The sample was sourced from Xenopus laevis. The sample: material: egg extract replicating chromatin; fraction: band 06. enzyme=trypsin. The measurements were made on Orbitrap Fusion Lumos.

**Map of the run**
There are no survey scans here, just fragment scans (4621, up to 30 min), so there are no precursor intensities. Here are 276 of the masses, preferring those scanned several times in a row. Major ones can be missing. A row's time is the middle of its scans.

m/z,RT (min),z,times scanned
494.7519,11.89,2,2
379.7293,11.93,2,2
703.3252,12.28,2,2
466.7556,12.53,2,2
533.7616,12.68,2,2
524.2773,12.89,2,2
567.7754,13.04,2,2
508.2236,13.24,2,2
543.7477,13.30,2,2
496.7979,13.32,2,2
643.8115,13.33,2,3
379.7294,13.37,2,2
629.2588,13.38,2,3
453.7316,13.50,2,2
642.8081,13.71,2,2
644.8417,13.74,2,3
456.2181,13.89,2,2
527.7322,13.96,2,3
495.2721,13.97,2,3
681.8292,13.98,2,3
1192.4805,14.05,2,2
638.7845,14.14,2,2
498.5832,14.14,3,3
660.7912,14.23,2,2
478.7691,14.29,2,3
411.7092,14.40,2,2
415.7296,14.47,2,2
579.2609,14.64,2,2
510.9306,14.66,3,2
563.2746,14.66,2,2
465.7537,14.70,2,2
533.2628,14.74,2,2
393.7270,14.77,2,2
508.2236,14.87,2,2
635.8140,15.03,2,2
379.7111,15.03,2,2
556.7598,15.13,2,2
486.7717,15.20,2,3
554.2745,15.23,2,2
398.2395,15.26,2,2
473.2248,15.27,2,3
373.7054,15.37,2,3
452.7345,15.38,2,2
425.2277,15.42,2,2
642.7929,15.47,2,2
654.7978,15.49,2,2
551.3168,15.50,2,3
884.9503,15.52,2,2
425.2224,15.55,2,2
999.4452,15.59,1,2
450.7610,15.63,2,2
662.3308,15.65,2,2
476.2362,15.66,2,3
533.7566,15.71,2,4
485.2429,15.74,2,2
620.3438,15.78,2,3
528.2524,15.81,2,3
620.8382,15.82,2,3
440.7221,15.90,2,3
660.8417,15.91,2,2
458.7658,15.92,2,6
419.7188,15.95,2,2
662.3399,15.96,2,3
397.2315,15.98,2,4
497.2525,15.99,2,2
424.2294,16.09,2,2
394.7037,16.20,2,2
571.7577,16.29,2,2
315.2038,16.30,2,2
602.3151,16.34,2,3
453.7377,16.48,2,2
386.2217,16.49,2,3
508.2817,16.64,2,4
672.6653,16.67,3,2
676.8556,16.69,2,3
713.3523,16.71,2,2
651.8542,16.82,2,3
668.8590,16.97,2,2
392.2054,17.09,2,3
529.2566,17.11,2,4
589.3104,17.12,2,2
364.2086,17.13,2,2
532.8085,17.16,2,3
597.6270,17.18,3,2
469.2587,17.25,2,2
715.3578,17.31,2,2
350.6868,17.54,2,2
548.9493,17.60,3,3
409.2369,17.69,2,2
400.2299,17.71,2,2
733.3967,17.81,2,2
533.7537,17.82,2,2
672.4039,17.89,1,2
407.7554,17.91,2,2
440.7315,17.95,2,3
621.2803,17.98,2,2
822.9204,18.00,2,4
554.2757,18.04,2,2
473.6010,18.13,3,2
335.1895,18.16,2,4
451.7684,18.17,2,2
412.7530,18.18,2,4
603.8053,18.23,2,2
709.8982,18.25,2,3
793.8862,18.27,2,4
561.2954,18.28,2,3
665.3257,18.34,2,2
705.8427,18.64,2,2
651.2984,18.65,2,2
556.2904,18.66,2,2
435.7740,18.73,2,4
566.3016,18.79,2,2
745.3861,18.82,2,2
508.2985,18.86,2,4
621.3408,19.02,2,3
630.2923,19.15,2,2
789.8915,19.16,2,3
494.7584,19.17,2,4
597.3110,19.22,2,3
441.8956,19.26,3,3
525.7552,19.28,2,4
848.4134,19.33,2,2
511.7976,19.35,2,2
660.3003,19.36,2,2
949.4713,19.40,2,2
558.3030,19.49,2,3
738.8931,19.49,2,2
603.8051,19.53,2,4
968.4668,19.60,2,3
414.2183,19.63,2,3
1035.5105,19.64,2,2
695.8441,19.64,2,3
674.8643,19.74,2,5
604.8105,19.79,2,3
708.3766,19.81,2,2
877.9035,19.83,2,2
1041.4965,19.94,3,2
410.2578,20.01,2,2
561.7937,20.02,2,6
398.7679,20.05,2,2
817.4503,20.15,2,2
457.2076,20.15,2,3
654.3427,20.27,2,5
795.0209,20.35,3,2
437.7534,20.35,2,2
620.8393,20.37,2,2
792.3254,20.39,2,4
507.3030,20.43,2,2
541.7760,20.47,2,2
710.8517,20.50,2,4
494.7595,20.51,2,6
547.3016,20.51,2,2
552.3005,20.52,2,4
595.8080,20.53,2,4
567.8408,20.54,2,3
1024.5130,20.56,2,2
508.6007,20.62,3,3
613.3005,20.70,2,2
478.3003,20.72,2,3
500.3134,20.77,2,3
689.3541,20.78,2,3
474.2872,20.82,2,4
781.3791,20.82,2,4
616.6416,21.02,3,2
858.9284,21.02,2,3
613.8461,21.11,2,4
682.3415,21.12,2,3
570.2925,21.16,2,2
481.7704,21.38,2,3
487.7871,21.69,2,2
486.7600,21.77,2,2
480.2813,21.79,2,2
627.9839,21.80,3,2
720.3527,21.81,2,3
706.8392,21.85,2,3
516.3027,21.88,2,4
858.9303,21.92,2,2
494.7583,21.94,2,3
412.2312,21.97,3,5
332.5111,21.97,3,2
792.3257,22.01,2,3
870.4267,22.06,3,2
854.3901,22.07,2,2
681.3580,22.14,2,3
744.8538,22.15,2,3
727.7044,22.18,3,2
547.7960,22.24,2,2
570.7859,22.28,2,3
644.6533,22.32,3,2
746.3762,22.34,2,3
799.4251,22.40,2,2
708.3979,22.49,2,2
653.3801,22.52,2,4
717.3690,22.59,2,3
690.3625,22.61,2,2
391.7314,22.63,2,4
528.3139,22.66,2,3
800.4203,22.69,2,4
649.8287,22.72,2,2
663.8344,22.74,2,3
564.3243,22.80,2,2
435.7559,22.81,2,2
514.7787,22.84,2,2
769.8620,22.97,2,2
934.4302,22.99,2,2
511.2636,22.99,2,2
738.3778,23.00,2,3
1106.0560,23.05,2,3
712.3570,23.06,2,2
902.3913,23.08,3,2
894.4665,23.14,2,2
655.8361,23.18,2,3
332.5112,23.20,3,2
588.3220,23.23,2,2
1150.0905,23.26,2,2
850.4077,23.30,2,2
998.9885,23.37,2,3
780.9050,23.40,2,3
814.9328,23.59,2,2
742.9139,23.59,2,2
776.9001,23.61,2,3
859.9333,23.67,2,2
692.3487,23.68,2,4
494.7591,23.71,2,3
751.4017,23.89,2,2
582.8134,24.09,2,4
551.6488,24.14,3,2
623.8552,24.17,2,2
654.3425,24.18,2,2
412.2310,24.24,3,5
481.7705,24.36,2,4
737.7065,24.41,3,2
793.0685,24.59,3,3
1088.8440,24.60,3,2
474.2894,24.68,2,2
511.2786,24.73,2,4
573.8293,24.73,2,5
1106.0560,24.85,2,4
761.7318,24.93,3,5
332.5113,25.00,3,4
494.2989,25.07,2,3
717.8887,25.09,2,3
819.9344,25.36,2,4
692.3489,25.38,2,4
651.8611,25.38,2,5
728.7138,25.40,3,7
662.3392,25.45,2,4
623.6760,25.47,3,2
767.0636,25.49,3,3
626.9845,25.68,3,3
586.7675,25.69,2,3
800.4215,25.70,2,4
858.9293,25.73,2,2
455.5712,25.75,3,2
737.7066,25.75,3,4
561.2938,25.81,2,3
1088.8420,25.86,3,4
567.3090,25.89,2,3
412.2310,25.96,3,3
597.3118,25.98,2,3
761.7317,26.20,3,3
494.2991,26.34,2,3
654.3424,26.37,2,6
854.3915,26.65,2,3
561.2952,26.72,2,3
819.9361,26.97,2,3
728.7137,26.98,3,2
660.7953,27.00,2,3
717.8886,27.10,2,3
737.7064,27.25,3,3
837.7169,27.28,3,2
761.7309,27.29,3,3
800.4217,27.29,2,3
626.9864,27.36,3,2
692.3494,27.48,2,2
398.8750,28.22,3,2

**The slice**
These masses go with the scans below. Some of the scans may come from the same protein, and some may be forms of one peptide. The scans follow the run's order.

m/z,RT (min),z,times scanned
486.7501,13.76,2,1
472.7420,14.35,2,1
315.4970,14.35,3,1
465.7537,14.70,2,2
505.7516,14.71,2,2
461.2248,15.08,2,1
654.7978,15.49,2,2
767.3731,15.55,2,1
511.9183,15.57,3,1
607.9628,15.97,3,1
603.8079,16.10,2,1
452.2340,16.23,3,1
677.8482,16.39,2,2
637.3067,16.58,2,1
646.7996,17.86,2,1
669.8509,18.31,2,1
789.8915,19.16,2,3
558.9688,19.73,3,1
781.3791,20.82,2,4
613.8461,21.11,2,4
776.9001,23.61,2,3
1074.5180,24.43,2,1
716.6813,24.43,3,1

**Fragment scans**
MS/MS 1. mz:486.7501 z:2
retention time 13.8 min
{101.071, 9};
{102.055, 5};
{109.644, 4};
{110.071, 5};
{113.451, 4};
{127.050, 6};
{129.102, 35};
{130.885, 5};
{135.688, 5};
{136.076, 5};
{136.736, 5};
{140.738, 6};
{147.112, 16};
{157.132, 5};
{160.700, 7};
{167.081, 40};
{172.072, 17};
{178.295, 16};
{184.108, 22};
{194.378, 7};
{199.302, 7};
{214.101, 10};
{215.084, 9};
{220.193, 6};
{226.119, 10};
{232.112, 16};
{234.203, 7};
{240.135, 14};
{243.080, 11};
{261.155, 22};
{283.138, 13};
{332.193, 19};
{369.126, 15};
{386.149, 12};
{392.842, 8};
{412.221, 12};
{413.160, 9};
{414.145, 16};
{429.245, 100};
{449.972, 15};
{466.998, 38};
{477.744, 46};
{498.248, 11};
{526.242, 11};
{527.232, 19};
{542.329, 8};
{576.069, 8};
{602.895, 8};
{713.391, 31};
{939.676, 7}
Proposed peptide: QMGNIPANK
ID confidence: near certain
Interpreted peaks:
  101.071 a1
  129.102 y1-H2O
  147.112 y1
  172.072 int. GN
  232.112 a2
  243.080 b2-NH3
  261.155 y2
  283.138 int. PAN
  332.193 y3
  412.221 y4-NH3
  413.160 b4-H2O
  414.145 b4-NH3
  429.245 y4
  477.744 precursor-H2O++
  526.242 b5-H2O
  527.232 b5-NH3
  542.329 y5
  713.391 y7

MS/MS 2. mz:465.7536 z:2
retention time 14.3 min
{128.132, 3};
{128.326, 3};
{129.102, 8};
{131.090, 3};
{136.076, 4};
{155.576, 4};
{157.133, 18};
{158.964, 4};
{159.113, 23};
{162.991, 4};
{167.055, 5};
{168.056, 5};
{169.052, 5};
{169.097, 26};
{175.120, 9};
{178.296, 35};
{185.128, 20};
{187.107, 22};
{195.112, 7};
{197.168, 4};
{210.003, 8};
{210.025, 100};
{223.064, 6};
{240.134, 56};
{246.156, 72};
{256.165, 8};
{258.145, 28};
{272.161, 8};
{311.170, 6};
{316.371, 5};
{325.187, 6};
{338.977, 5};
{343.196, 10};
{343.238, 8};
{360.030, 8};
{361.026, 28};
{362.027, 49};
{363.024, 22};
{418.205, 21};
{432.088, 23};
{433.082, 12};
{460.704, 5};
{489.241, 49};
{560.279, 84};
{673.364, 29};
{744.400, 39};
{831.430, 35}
Proposed peptide: VSALAAGDAR
ID confidence: near certain
Interpreted peaks:
  157.133 int. AL-CO
  159.113 a2
  169.097 b2-H2O
  175.120 y1
  185.128 int. AL
  187.107 b2
  240.134 b3-H2O
  246.156 y2
  256.165 int. ALA
  258.145 b3
  272.161 int. SAL
  343.196 int. SALA
  418.205 y4
  489.241 y5
  560.279 y6
  673.364 y7
  744.400 y8
  831.430 y9

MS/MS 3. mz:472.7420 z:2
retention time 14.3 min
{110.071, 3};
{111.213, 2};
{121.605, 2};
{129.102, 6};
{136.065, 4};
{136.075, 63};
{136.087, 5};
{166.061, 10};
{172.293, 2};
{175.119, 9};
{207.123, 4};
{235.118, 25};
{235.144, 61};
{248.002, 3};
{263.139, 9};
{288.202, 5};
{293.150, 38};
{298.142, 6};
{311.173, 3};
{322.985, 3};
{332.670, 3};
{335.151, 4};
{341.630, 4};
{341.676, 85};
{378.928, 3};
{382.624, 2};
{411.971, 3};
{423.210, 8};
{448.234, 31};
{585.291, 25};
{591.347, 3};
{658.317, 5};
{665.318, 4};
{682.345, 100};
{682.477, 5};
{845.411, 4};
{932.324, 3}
Proposed peptide: VYPHLC(cam)R
ID confidence: near certain
Interpreted peaks:
  110.071 imm. H
  136.075 imm. Y
  175.119 y1
  207.123 int. PH-CO
  235.118 int. PH
  235.144 a2
  263.139 b2
  293.150 y4++
  335.151 y2
  341.676 y5++
  423.210 y6++
  448.234 y3
  585.291 y4
  665.318 y5-NH3
  682.345 y5
  845.411 y6

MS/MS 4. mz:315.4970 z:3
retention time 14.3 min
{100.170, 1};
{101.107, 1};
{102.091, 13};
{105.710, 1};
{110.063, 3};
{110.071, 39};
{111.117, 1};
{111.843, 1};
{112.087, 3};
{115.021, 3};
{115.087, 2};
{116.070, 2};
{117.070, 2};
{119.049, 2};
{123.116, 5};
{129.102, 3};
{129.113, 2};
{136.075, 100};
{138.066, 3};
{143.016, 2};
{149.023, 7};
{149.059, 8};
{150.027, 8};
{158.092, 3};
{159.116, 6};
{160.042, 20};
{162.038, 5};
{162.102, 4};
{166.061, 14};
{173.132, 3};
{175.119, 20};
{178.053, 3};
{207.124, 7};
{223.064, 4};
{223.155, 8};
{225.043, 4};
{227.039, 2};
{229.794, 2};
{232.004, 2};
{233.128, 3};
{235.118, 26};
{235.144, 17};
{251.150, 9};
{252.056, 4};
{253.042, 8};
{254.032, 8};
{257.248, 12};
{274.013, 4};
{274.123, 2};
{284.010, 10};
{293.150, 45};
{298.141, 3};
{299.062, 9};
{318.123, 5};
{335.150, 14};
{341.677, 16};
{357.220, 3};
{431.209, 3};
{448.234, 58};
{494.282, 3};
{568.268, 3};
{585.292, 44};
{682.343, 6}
Same neutral mass as scan 3, at another charge and at about the same time. The peaks in common include that scan's y1, y2, y3, y4, y4++, y5 and y5++.
Proposed peptide: VYPHLC(cam)R
ID confidence: near certain
Interpreted peaks:
  110.071 imm. H
  112.087 imm. R-NH3
  129.113 imm. R
  136.075 imm. Y
  158.092 y1-NH3
  175.119 y1
  207.124 int. PH-CO
  223.155 int. HL-CO
  235.118 int. PH
  235.144 a2
  251.150 int. HL
  274.123 int. LC(cam)
  293.150 y4++
  318.123 y2-NH3
  335.150 y2
  341.677 y5++
  431.209 y3-NH3
  448.234 y3
  568.268 y4-NH3
  585.292 y4
  682.343 y5

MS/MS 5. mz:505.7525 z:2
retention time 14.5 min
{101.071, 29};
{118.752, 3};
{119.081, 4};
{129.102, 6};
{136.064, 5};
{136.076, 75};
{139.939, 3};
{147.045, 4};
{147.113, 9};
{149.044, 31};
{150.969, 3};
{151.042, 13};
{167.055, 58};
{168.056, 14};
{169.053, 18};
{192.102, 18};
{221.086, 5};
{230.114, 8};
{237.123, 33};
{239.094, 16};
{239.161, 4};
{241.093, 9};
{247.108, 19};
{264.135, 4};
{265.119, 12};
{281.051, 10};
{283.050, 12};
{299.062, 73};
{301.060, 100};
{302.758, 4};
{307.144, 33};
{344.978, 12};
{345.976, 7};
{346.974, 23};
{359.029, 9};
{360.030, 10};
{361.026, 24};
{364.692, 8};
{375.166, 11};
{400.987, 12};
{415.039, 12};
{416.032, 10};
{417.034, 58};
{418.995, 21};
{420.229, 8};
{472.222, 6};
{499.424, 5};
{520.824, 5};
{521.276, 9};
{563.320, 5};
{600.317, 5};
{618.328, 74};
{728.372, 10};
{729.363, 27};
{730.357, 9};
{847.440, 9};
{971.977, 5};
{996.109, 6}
Proposed peptide: YTQPTIC(cam)K
ID confidence: near certain
Interpreted peaks:
  101.071 imm. Q
  129.102 y1-H2O
  136.076 imm. Y
  147.113 y1
  237.123 a2
  247.108 b2-H2O
  265.119 b2
  307.144 y2
  364.692 y6-H2O++
  375.166 b3-H2O
  420.229 y3
  472.222 b4-H2O
  521.276 y4
  600.317 y5-H2O
  618.328 y5
  728.372 y6-H2O
  729.363 y6-NH3
  847.440 y7

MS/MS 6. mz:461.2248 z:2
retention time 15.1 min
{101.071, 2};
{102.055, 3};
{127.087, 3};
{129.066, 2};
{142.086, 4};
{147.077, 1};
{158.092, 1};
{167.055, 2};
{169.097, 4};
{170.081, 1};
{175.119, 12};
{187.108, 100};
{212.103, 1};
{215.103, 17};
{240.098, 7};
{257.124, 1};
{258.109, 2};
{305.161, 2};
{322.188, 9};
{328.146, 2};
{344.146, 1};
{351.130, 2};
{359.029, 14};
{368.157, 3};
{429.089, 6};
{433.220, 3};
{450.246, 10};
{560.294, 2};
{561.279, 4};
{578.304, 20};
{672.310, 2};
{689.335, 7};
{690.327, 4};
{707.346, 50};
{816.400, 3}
Proposed peptide: DVEQQFR
ID confidence: near certain
Interpreted peaks:
  101.071 imm. Q
  102.055 imm. E
  158.092 y1-NH3
  175.119 y1
  187.108 a2
  215.103 b2
  240.098 int. EQ-H2O
  257.124 int. QQ
  258.109 int. EQ
  305.161 y2-NH3
  322.188 y2
  344.146 b3
  433.220 y3-NH3
  450.246 y3
  560.294 y4-H2O
  561.279 y4-NH3
  578.304 y4
  689.335 y5-H2O
  690.327 y5-NH3
  707.346 y5

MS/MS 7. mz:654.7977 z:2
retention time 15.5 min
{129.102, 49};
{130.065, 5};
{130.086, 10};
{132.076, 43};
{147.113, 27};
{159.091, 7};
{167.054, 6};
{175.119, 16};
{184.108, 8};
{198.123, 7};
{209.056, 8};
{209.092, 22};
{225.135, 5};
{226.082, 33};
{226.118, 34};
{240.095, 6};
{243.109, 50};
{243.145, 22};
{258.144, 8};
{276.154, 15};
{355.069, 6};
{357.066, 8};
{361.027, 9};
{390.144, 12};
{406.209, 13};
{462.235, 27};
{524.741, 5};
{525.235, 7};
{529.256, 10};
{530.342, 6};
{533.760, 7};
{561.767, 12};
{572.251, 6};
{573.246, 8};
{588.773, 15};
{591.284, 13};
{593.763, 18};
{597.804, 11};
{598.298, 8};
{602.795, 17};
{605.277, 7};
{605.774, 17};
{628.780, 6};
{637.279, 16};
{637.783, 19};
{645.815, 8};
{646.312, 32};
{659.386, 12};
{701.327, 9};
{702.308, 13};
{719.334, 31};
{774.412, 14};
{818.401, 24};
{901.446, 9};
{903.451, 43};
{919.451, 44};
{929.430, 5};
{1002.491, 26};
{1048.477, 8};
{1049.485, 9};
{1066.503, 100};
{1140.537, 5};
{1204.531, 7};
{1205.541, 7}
Proposed peptide: NQM(ox)TVQEWEK
ID confidence: near certain
Interpreted peaks:
  129.102 y1-H2O
  130.086 y1-NH3
  147.113 y1
  159.091 imm. W
  226.082 b2-NH3
  243.109 b2
  258.144 y2-H2O
  276.154 y2
  390.144 b3
  462.235 y3
  524.741 y8-H2O++
  525.235 y8-NH3++
  572.251 b5-H2O
  588.773 y9-H2O++
  701.327 y5-H2O
  702.308 y5-NH3
  719.334 y5
  818.401 y6
  901.446 y7-H2O
  919.451 y7
  1002.491 y8-CH4SO
  1048.477 y8-H2O
  1049.485 y8-H2O isotope

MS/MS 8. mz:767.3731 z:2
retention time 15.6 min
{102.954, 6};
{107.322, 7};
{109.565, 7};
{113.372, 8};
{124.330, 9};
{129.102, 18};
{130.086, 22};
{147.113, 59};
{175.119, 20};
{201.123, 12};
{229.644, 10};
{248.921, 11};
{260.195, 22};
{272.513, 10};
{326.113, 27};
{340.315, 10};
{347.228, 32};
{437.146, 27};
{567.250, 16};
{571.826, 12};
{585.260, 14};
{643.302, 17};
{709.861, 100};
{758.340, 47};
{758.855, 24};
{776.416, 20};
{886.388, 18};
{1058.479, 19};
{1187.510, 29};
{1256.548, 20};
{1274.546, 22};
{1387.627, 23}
Proposed peptide: DLREEDQTAESIK
ID confidence: near certain
Interpreted peaks:
  129.102 y1-H2O
  130.086 y1-NH3
  147.113 y1
  201.123 a2
  260.195 y2
  347.228 y3
  585.260 b10-H2O++
  643.302 b5
  709.861 y12++
  758.340 b6
  758.855 precursor-NH3++
  776.416 y7
  886.388 b7
  1058.479 b9
  1187.510 b10
  1256.548 b11-H2O
  1274.546 b11
  1387.627 b12

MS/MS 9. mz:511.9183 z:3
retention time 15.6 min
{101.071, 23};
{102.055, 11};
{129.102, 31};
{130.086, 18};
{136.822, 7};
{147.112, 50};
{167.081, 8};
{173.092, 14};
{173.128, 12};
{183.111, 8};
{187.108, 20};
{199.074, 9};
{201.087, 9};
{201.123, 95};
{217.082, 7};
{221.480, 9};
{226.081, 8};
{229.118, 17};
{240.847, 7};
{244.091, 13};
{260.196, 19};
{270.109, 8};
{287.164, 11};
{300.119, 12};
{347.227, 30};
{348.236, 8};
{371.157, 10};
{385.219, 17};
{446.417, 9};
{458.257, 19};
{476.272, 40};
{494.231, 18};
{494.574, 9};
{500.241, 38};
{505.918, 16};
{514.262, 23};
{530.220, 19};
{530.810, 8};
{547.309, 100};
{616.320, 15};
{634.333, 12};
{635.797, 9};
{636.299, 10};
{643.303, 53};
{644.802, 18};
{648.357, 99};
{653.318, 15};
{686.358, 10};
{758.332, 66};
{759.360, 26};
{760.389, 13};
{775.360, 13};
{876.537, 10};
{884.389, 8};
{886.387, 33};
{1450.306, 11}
The same neutral mass as scan 8, at another charge and at about the same time. Shared peaks include that scan's b5, b6, b7, y1, y2 and y3.
Proposed peptide: DLREEDQTAESIK
ID confidence: near certain
Interpreted peaks:
  101.071 imm. Q
  102.055 imm. E
  129.102 y1-H2O
  130.086 y1-NH3
  147.112 y1
  173.092 int. TA
  201.087 int. AE
  201.123 a2
  217.082 int. ES
  229.118 b2
  244.091 int. DQ
  260.196 y2
  347.227 y3
  371.157 b6-NH3++
  385.219 b3
  458.257 y4-H2O
  476.272 y4
  505.918 precursor-H2O+++
  514.262 b4
  530.220 int. REED
  547.309 y5
  643.303 b5
  644.802 y11-NH3++
  648.357 y6
  653.318 y11++
  758.332 b6
  886.387 b7

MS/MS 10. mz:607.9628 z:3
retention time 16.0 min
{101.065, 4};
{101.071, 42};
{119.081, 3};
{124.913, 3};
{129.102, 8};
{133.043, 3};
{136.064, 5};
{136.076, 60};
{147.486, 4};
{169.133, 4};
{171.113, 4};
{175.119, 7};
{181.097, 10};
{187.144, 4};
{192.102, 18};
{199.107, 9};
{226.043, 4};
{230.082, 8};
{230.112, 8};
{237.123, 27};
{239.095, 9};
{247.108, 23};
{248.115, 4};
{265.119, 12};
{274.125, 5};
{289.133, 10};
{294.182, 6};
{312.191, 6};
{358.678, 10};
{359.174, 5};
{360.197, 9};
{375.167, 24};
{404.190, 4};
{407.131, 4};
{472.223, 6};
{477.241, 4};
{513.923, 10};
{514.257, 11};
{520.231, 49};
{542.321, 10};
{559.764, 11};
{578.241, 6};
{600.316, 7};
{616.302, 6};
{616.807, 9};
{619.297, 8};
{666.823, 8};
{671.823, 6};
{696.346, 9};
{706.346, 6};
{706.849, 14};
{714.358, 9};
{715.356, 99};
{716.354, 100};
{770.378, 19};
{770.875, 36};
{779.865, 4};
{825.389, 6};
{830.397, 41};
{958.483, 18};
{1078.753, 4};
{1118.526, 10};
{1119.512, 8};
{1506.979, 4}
Relative to scan 5, the neutral mass is about 811.38 Da heavier. Shared peaks include scan 5's b2. Shifted by that mass: scan 5's y1 to 958.483 (y8 here), y2 to 1118.526 (y9 here).
Proposed peptide: YTQPTIC(cam)KNPVC(cam)ANR
ID confidence: near certain
Interpreted peaks:
  101.071 imm. Q
  133.043 imm. C(cam)
  136.076 imm. Y
  171.113 int. PT-CO
  175.119 y1
  181.097 int. PT-H2O
  199.107 int. PT
  230.112 int. TQ
  237.123 a2
  247.108 b2-H2O
  265.119 b2
  274.125 int. IC(cam)
  289.133 int. C(cam)K
  294.182 int. PTI-H2O
  312.191 int. PTI
  358.678 y6++
  360.197 y3
  375.167 b3-H2O
  472.223 b4-H2O
  477.241 y12+++
  520.231 y4
  559.764 y9++
  600.316 int. PTIC(cam)K
  616.302 y10++
  616.807 y10++ isotope
  619.297 y5
  666.823 y11++
  706.346 y12-H2O++
  706.849 y12-NH3++
  714.358 int. PTIC(cam)KN
  715.356 y12++
  716.354 y6
  770.378 y13-H2O++
  770.875 y13-NH3++
  830.397 y7
  958.483 y8
  1118.526 y9

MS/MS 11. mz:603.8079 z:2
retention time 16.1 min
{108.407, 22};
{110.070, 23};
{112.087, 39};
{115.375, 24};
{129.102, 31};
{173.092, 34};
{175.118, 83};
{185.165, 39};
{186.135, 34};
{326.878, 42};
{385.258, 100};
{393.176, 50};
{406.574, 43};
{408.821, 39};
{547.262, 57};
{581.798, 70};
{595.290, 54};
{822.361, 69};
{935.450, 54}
Proposed peptide: IQETQAELPR, carrying a sodium ion in place of a proton (+21.982 Da) at an undetermined site
ID confidence: likely
Interpreted peaks:
  112.087 imm. R-NH3
  175.118 y1
  385.258 y3
  393.176 b3
  547.262 y9++
  595.290 precursor-NH3++
  822.361 b7
  935.450 b8

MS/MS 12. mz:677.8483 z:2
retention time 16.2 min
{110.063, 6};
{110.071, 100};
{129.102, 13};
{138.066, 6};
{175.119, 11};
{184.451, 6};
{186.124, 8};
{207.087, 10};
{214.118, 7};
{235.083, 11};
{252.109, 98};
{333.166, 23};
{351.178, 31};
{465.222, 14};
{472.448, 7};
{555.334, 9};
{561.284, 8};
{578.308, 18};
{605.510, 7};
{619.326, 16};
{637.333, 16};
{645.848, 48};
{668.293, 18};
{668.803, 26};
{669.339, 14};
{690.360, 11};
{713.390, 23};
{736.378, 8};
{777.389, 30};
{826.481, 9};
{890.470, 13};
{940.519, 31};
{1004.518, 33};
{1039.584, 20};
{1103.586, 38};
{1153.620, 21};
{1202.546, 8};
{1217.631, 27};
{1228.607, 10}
Proposed peptide: HNVNLSAPIM(ox)SR
ID confidence: near certain
Interpreted peaks:
  110.071 imm. H
  175.119 y1
  186.124 int. NV-CO
  214.118 int. NV
  235.083 b2-NH3
  252.109 b2
  333.166 b6++
  351.178 b3
  465.222 b4
  561.284 b5-NH3
  578.308 b5
  619.326 y5
  645.848 precursor-CH4SO++
  669.339 precursor-NH3++
  690.360 y6
  713.390 y7-CH4SO
  736.378 b7
  777.389 y7
  826.481 y8-CH4SO
  890.470 y8
  940.519 y9-CH4SO
  1004.518 y9
  1039.584 y10-CH4SO
  1103.586 y10
  1217.631 y11

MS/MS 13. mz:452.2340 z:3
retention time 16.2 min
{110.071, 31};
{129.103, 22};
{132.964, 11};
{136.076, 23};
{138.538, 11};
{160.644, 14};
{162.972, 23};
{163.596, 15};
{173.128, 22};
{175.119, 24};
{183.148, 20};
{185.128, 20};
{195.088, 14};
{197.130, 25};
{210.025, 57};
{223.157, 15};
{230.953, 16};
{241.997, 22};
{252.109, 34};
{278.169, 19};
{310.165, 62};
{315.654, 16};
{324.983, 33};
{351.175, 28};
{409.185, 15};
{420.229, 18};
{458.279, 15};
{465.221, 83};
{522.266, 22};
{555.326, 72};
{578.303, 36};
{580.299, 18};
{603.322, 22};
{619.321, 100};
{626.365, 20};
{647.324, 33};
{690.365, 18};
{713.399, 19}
The same neutral mass as scan 12, in a different charge state and at about the same time. Recurring here: that scan's b2, b3, b4, b5, y1, y5 and y6.
Proposed peptide: HNVNLSAPIM(ox)SR
ID confidence: near certain
Interpreted peaks:
  110.071 imm. H
  175.119 y1
  252.109 b2
  310.165 y5++
  351.175 b3
  409.185 y3
  465.221 b4
  522.266 y4
  555.326 y5-CH4SO
  578.303 b5
  619.321 y5
  626.365 y6-CH4SO
  647.324 b6-H2O
  690.365 y6

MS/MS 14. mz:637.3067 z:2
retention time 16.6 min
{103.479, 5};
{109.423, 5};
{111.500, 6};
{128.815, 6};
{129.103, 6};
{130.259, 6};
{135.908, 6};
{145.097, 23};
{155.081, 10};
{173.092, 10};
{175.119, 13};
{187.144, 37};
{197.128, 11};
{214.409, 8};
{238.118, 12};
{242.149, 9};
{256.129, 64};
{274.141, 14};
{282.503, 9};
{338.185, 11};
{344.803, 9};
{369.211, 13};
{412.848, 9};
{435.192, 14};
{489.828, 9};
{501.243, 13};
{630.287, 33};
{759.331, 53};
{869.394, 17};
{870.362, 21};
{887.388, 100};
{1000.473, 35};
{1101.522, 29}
Proposed peptide: ATTIQEEYYR
ID confidence: near certain
Interpreted peaks:
  145.097 a2
  155.081 b2-H2O
  173.092 b2
  175.119 y1
  242.149 int. IQ
  256.129 b3-H2O
  274.141 b3
  338.185 y2
  369.211 b4-H2O
  435.192 y6-H2O++
  501.243 y3
  630.287 y4
  759.331 y5
  870.362 y6-NH3
  887.388 y6
  1000.473 y7
  1101.522 y8

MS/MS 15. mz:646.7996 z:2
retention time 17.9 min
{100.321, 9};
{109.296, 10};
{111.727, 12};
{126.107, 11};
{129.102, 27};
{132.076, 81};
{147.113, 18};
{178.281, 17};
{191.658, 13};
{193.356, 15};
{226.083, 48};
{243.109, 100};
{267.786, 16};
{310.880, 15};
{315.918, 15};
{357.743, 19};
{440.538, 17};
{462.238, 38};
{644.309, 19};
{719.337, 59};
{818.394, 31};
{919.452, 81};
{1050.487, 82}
Against scan 7, the neutral mass is about 16.00 Da lighter. The peaks in common include scan 7's b2, y1, y3, y5, y6 and y7.
Proposed peptide: NQMTVQEWEK
ID confidence: near certain
Interpreted peaks:
  129.102 y1-H2O
  147.113 y1
  226.083 b2-NH3
  243.109 b2
  462.238 y3
  719.337 y5
  818.394 y6
  919.452 y7
  1050.487 y8

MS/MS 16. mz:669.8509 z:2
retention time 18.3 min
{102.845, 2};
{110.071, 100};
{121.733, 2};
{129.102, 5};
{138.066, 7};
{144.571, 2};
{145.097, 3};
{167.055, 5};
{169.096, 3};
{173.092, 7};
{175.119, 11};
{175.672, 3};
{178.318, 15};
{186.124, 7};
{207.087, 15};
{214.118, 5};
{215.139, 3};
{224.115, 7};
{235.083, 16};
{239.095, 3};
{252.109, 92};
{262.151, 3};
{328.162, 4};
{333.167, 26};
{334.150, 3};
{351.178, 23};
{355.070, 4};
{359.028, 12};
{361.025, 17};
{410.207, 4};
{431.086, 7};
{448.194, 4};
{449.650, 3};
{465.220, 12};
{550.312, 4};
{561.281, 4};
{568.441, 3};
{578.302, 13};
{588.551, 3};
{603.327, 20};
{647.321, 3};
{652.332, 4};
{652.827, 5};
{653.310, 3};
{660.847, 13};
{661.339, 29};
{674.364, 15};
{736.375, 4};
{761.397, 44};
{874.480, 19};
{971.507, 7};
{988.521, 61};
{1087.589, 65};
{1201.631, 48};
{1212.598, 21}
Compared with scan 13, the neutral mass is about 15.99 Da lighter. Shared peaks include that scan's b2, b3, b4, b5 and y1. Moved by the same mass: scan 13's y5 to 603.327, y6 to 674.364.
Proposed peptide: HNVNLSAPIMSR
ID confidence: near certain
Interpreted peaks:
  110.071 imm. H
  169.096 int. AP
  175.119 y1
  186.124 int. NV-CO
  214.118 int. NV
  224.115 a2
  235.083 b2-NH3
  252.109 b2
  262.151 y2
  328.162 int. NVN
  334.150 b3-NH3
  351.178 b3
  448.194 b4-NH3
  465.220 b4
  550.312 a5
  561.281 b5-NH3
  578.302 b5
  603.327 y5
  647.321 b6-H2O
  660.847 precursor-H2O++
  661.339 precursor-NH3++
  674.364 y6
  736.375 b7
  761.397 y7
  874.480 y8
  988.521 y9
  1087.589 y10
  1201.631 y11

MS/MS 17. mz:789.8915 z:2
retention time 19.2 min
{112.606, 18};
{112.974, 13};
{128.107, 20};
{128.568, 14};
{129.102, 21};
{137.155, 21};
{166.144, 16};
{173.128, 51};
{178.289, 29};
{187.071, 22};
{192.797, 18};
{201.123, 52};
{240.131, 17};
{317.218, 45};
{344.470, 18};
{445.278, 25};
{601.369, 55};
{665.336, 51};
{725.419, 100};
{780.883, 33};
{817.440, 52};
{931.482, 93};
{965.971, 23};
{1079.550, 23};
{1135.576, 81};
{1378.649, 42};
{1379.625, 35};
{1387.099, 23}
Proposed peptide: VTGGEGFNSEGVQGLK
ID confidence: very likely
Interpreted peaks:
  129.102 y1-H2O
  173.128 a2
  187.071 int. GE
  201.123 b2
  240.131 b3-H2O
  317.218 y3
  445.278 y4
  601.369 y6
  780.883 precursor-H2O++
  817.440 y8
  931.482 y9
  1135.576 y11
  1378.649 y14

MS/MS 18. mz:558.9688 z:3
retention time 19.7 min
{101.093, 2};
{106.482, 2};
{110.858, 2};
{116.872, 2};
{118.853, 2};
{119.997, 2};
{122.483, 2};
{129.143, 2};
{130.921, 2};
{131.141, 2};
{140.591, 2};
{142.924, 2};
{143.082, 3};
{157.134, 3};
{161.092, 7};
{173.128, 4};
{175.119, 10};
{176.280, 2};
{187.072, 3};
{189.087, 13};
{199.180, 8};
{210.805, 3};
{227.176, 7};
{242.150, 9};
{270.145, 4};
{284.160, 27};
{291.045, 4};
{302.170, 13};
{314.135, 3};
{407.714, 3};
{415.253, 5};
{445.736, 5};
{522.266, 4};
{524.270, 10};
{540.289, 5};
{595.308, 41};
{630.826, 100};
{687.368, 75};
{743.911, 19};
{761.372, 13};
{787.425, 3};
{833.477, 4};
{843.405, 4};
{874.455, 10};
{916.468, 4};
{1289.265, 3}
Proposed peptide: TSILAAANPVGGRYER
ID confidence: very likely
Interpreted peaks:
  143.082 int. AA
  161.092 a2
  175.119 y1
  189.087 b2
  199.180 int. IL-CO
  227.176 int. IL
  284.160 b3-H2O
  302.170 b3
  415.253 b4
  524.270 y9++
  595.308 y11++
  630.826 y12++
  687.368 y13++
  743.911 y14++
  787.425 y15++
  916.468 y8-NH3

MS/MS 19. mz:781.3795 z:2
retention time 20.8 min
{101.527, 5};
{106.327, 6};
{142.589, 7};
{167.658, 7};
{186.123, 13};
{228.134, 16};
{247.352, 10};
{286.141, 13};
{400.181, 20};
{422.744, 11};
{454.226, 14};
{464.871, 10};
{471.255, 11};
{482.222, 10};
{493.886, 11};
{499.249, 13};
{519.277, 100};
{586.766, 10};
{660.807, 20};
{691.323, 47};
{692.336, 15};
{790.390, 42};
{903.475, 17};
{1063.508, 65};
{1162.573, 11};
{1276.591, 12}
Proposed peptide: GDINVC(cam)IVGDPSTSK
ID confidence: near certain
Interpreted peaks:
  228.134 int. IN
  286.141 b3
  400.181 b4
  471.255 a5
  482.222 b5-NH3
  499.249 b5
  519.277 y5
  691.323 y7
  790.390 y8
  903.475 y9
  1063.508 y10
  1162.573 y11

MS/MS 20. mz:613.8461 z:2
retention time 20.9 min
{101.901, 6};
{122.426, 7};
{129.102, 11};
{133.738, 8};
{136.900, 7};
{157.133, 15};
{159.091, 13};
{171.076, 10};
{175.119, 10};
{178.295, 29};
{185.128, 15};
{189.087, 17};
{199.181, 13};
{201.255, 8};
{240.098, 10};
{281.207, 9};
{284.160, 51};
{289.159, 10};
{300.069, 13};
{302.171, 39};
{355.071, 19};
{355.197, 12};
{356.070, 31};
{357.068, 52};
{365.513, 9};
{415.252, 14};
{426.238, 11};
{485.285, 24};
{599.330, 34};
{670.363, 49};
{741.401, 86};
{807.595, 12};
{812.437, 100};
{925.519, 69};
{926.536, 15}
Compared with scan 18, this peptide measures about 448.21 Da lighter. Shared peaks include scan 18's b2, b3, b4 and y1.
Proposed peptide: TSILAAANPVGGR
ID confidence: near certain
Interpreted peaks:
  157.133 int. LA-CO
  171.076 b2-H2O
  175.119 y1
  185.128 int. LA
  189.087 b2
  284.160 b3-H2O
  289.159 y3
  302.171 b3
  415.252 b4
  485.285 y5
  599.330 y6
  670.363 y7
  741.401 y8
  812.437 y9
  925.519 y10

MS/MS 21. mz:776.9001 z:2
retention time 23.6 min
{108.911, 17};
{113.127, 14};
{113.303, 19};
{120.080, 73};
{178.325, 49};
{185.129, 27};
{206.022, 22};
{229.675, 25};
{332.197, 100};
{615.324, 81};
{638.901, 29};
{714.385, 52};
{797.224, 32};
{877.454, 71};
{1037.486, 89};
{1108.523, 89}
Proposed peptide: LAFLAC(cam)YVGATNPR
ID confidence: near certain
Interpreted peaks:
  120.080 imm. F
  185.129 b2
  332.197 b3
  615.324 y6
  714.385 y7
  877.454 y8
  1037.486 y9
  1108.523 y10

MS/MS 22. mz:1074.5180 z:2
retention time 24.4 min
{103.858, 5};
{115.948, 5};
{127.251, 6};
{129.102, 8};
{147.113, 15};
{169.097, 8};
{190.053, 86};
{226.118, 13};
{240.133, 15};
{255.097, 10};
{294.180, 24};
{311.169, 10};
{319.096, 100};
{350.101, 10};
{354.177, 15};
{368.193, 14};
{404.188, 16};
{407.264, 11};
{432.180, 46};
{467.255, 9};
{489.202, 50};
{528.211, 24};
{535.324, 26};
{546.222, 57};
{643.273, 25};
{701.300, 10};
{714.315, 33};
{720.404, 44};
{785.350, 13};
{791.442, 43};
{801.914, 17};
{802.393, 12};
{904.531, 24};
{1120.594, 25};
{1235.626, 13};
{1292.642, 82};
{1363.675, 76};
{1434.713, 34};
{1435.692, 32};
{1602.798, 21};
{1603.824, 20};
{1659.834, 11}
Proposed peptide: (ac)-M(ox)ELGGPAAAGDTDIAGQQLFK
ID confidence: near certain
Interpreted peaks:
  129.102 y1-H2O
  147.113 y1
  169.097 int. PA
  190.053 b1
  226.118 int. GPA
  240.133 int. PAA
  255.097 b2-CH4SO
  294.180 y2
  311.169 int. PAAA
  319.096 b2
  368.193 int. PAAAG
  404.188 a3
  407.264 y3
  432.180 b3
  489.202 b4
  528.211 b5-H2O
  535.324 y4
  546.222 b5
  643.273 b6
  714.315 b7
  720.404 y6
  785.350 b8
  791.442 y7
  801.914 y16++
  904.531 y8
  1120.594 y10
  1235.626 y11
  1292.642 y12
  1363.675 y13
  1434.713 y14
  1602.798 y16
  1659.834 y17

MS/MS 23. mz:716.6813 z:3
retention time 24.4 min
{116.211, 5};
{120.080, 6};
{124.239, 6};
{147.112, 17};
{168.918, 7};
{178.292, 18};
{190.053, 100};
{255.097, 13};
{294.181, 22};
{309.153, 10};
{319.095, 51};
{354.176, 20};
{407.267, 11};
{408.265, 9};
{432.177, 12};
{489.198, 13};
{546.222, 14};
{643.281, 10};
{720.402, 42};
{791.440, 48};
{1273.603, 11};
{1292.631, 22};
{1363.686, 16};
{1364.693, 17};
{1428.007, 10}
The same neutral mass as scan 22, in a different charge state and at about the same time. Recurring here: scan 22's b6, y1, y2, y3, y6, y7, y12 and y13.
Proposed peptide: (ac)-M(ox)ELGGPAAAGDTDIAGQQLFK
ID confidence: near certain
Interpreted peaks:
  120.080 imm. F
  147.112 y1
  190.053 b1
  255.097 b2-CH4SO
  294.181 y2
  319.095 b2
  407.267 y3
  432.177 b3
  489.198 b4
  546.222 b5
  643.281 b6
  720.402 y6
  791.440 y7
  1292.631 y12
  1363.686 y13
  1364.693 y13 isotope

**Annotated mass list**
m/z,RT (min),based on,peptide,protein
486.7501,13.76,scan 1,QMGNIPANK,mmcm6
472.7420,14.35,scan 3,VYPHLC(cam)R,mmcm6
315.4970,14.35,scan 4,VYPHLC(cam)R,mmcm6
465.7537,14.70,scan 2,VSALAAGDAR,mmcm6
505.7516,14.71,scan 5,YTQPTIC(cam)K,mmcm6
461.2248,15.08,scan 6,DVEQQFR,mmcm6
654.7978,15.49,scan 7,NQM(ox)TVQEWEK,mmcm6
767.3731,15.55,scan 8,DLREEDQTAESIK,mmcm6
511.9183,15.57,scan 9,DLREEDQTAESIK,mmcm6
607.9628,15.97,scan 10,YTQPTIC(cam)KNPVC(cam)ANR,mmcm6
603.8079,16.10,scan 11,IQETQAELPR + a sodium ion in place of a proton (+21.982 Da) (site open) (uncertain),"mmcm6 (or a close relative), if the peptide is right"
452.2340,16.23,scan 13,HNVNLSAPIM(ox)SR,mmcm6
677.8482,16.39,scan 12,HNVNLSAPIM(ox)SR,mmcm6
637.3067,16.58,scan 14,ATTIQEEYYR,mmcm6
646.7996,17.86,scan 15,NQMTVQEWEK,mmcm6
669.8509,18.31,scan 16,HNVNLSAPIMSR,mmcm6
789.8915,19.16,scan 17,VTGGEGFNSEGVQGLK,mmcm6
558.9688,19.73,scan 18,TSILAAANPVGGRYER,mmcm6
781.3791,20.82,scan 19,GDINVC(cam)IVGDPSTSK,mmcm6
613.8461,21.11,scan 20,TSILAAANPVGGR,mmcm6 (or a close relative)
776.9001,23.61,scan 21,LAFLAC(cam)YVGATNPR,mmcm6
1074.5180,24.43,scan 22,(ac)-M(ox)ELGGPAAAGDTDIAGQQLFK,mmcm6
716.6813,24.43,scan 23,(ac)-M(ox)ELGGPAAAGDTDIAGQQLFK,mmcm6

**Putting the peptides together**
- Scans 1, 2, 3, 4, 5, 6, 7, 8, 9, 10, 12, 13, 14, 15, 16, 17, 18, 19, 20, 21, 22 and 23: 16 peptides of Maternal DNA replication licensing factor mcm6 (mmcm6, Q5FWY4). These scans cover residues 1-21, 78-94, 102-110, 169-190, 256-265, 272-287, 298-311, 316-338, 390-404, 499-514 and 520-531 of its 821 residues. 1 of the peptides could also come from a close relative. Scan 11 may belong here too.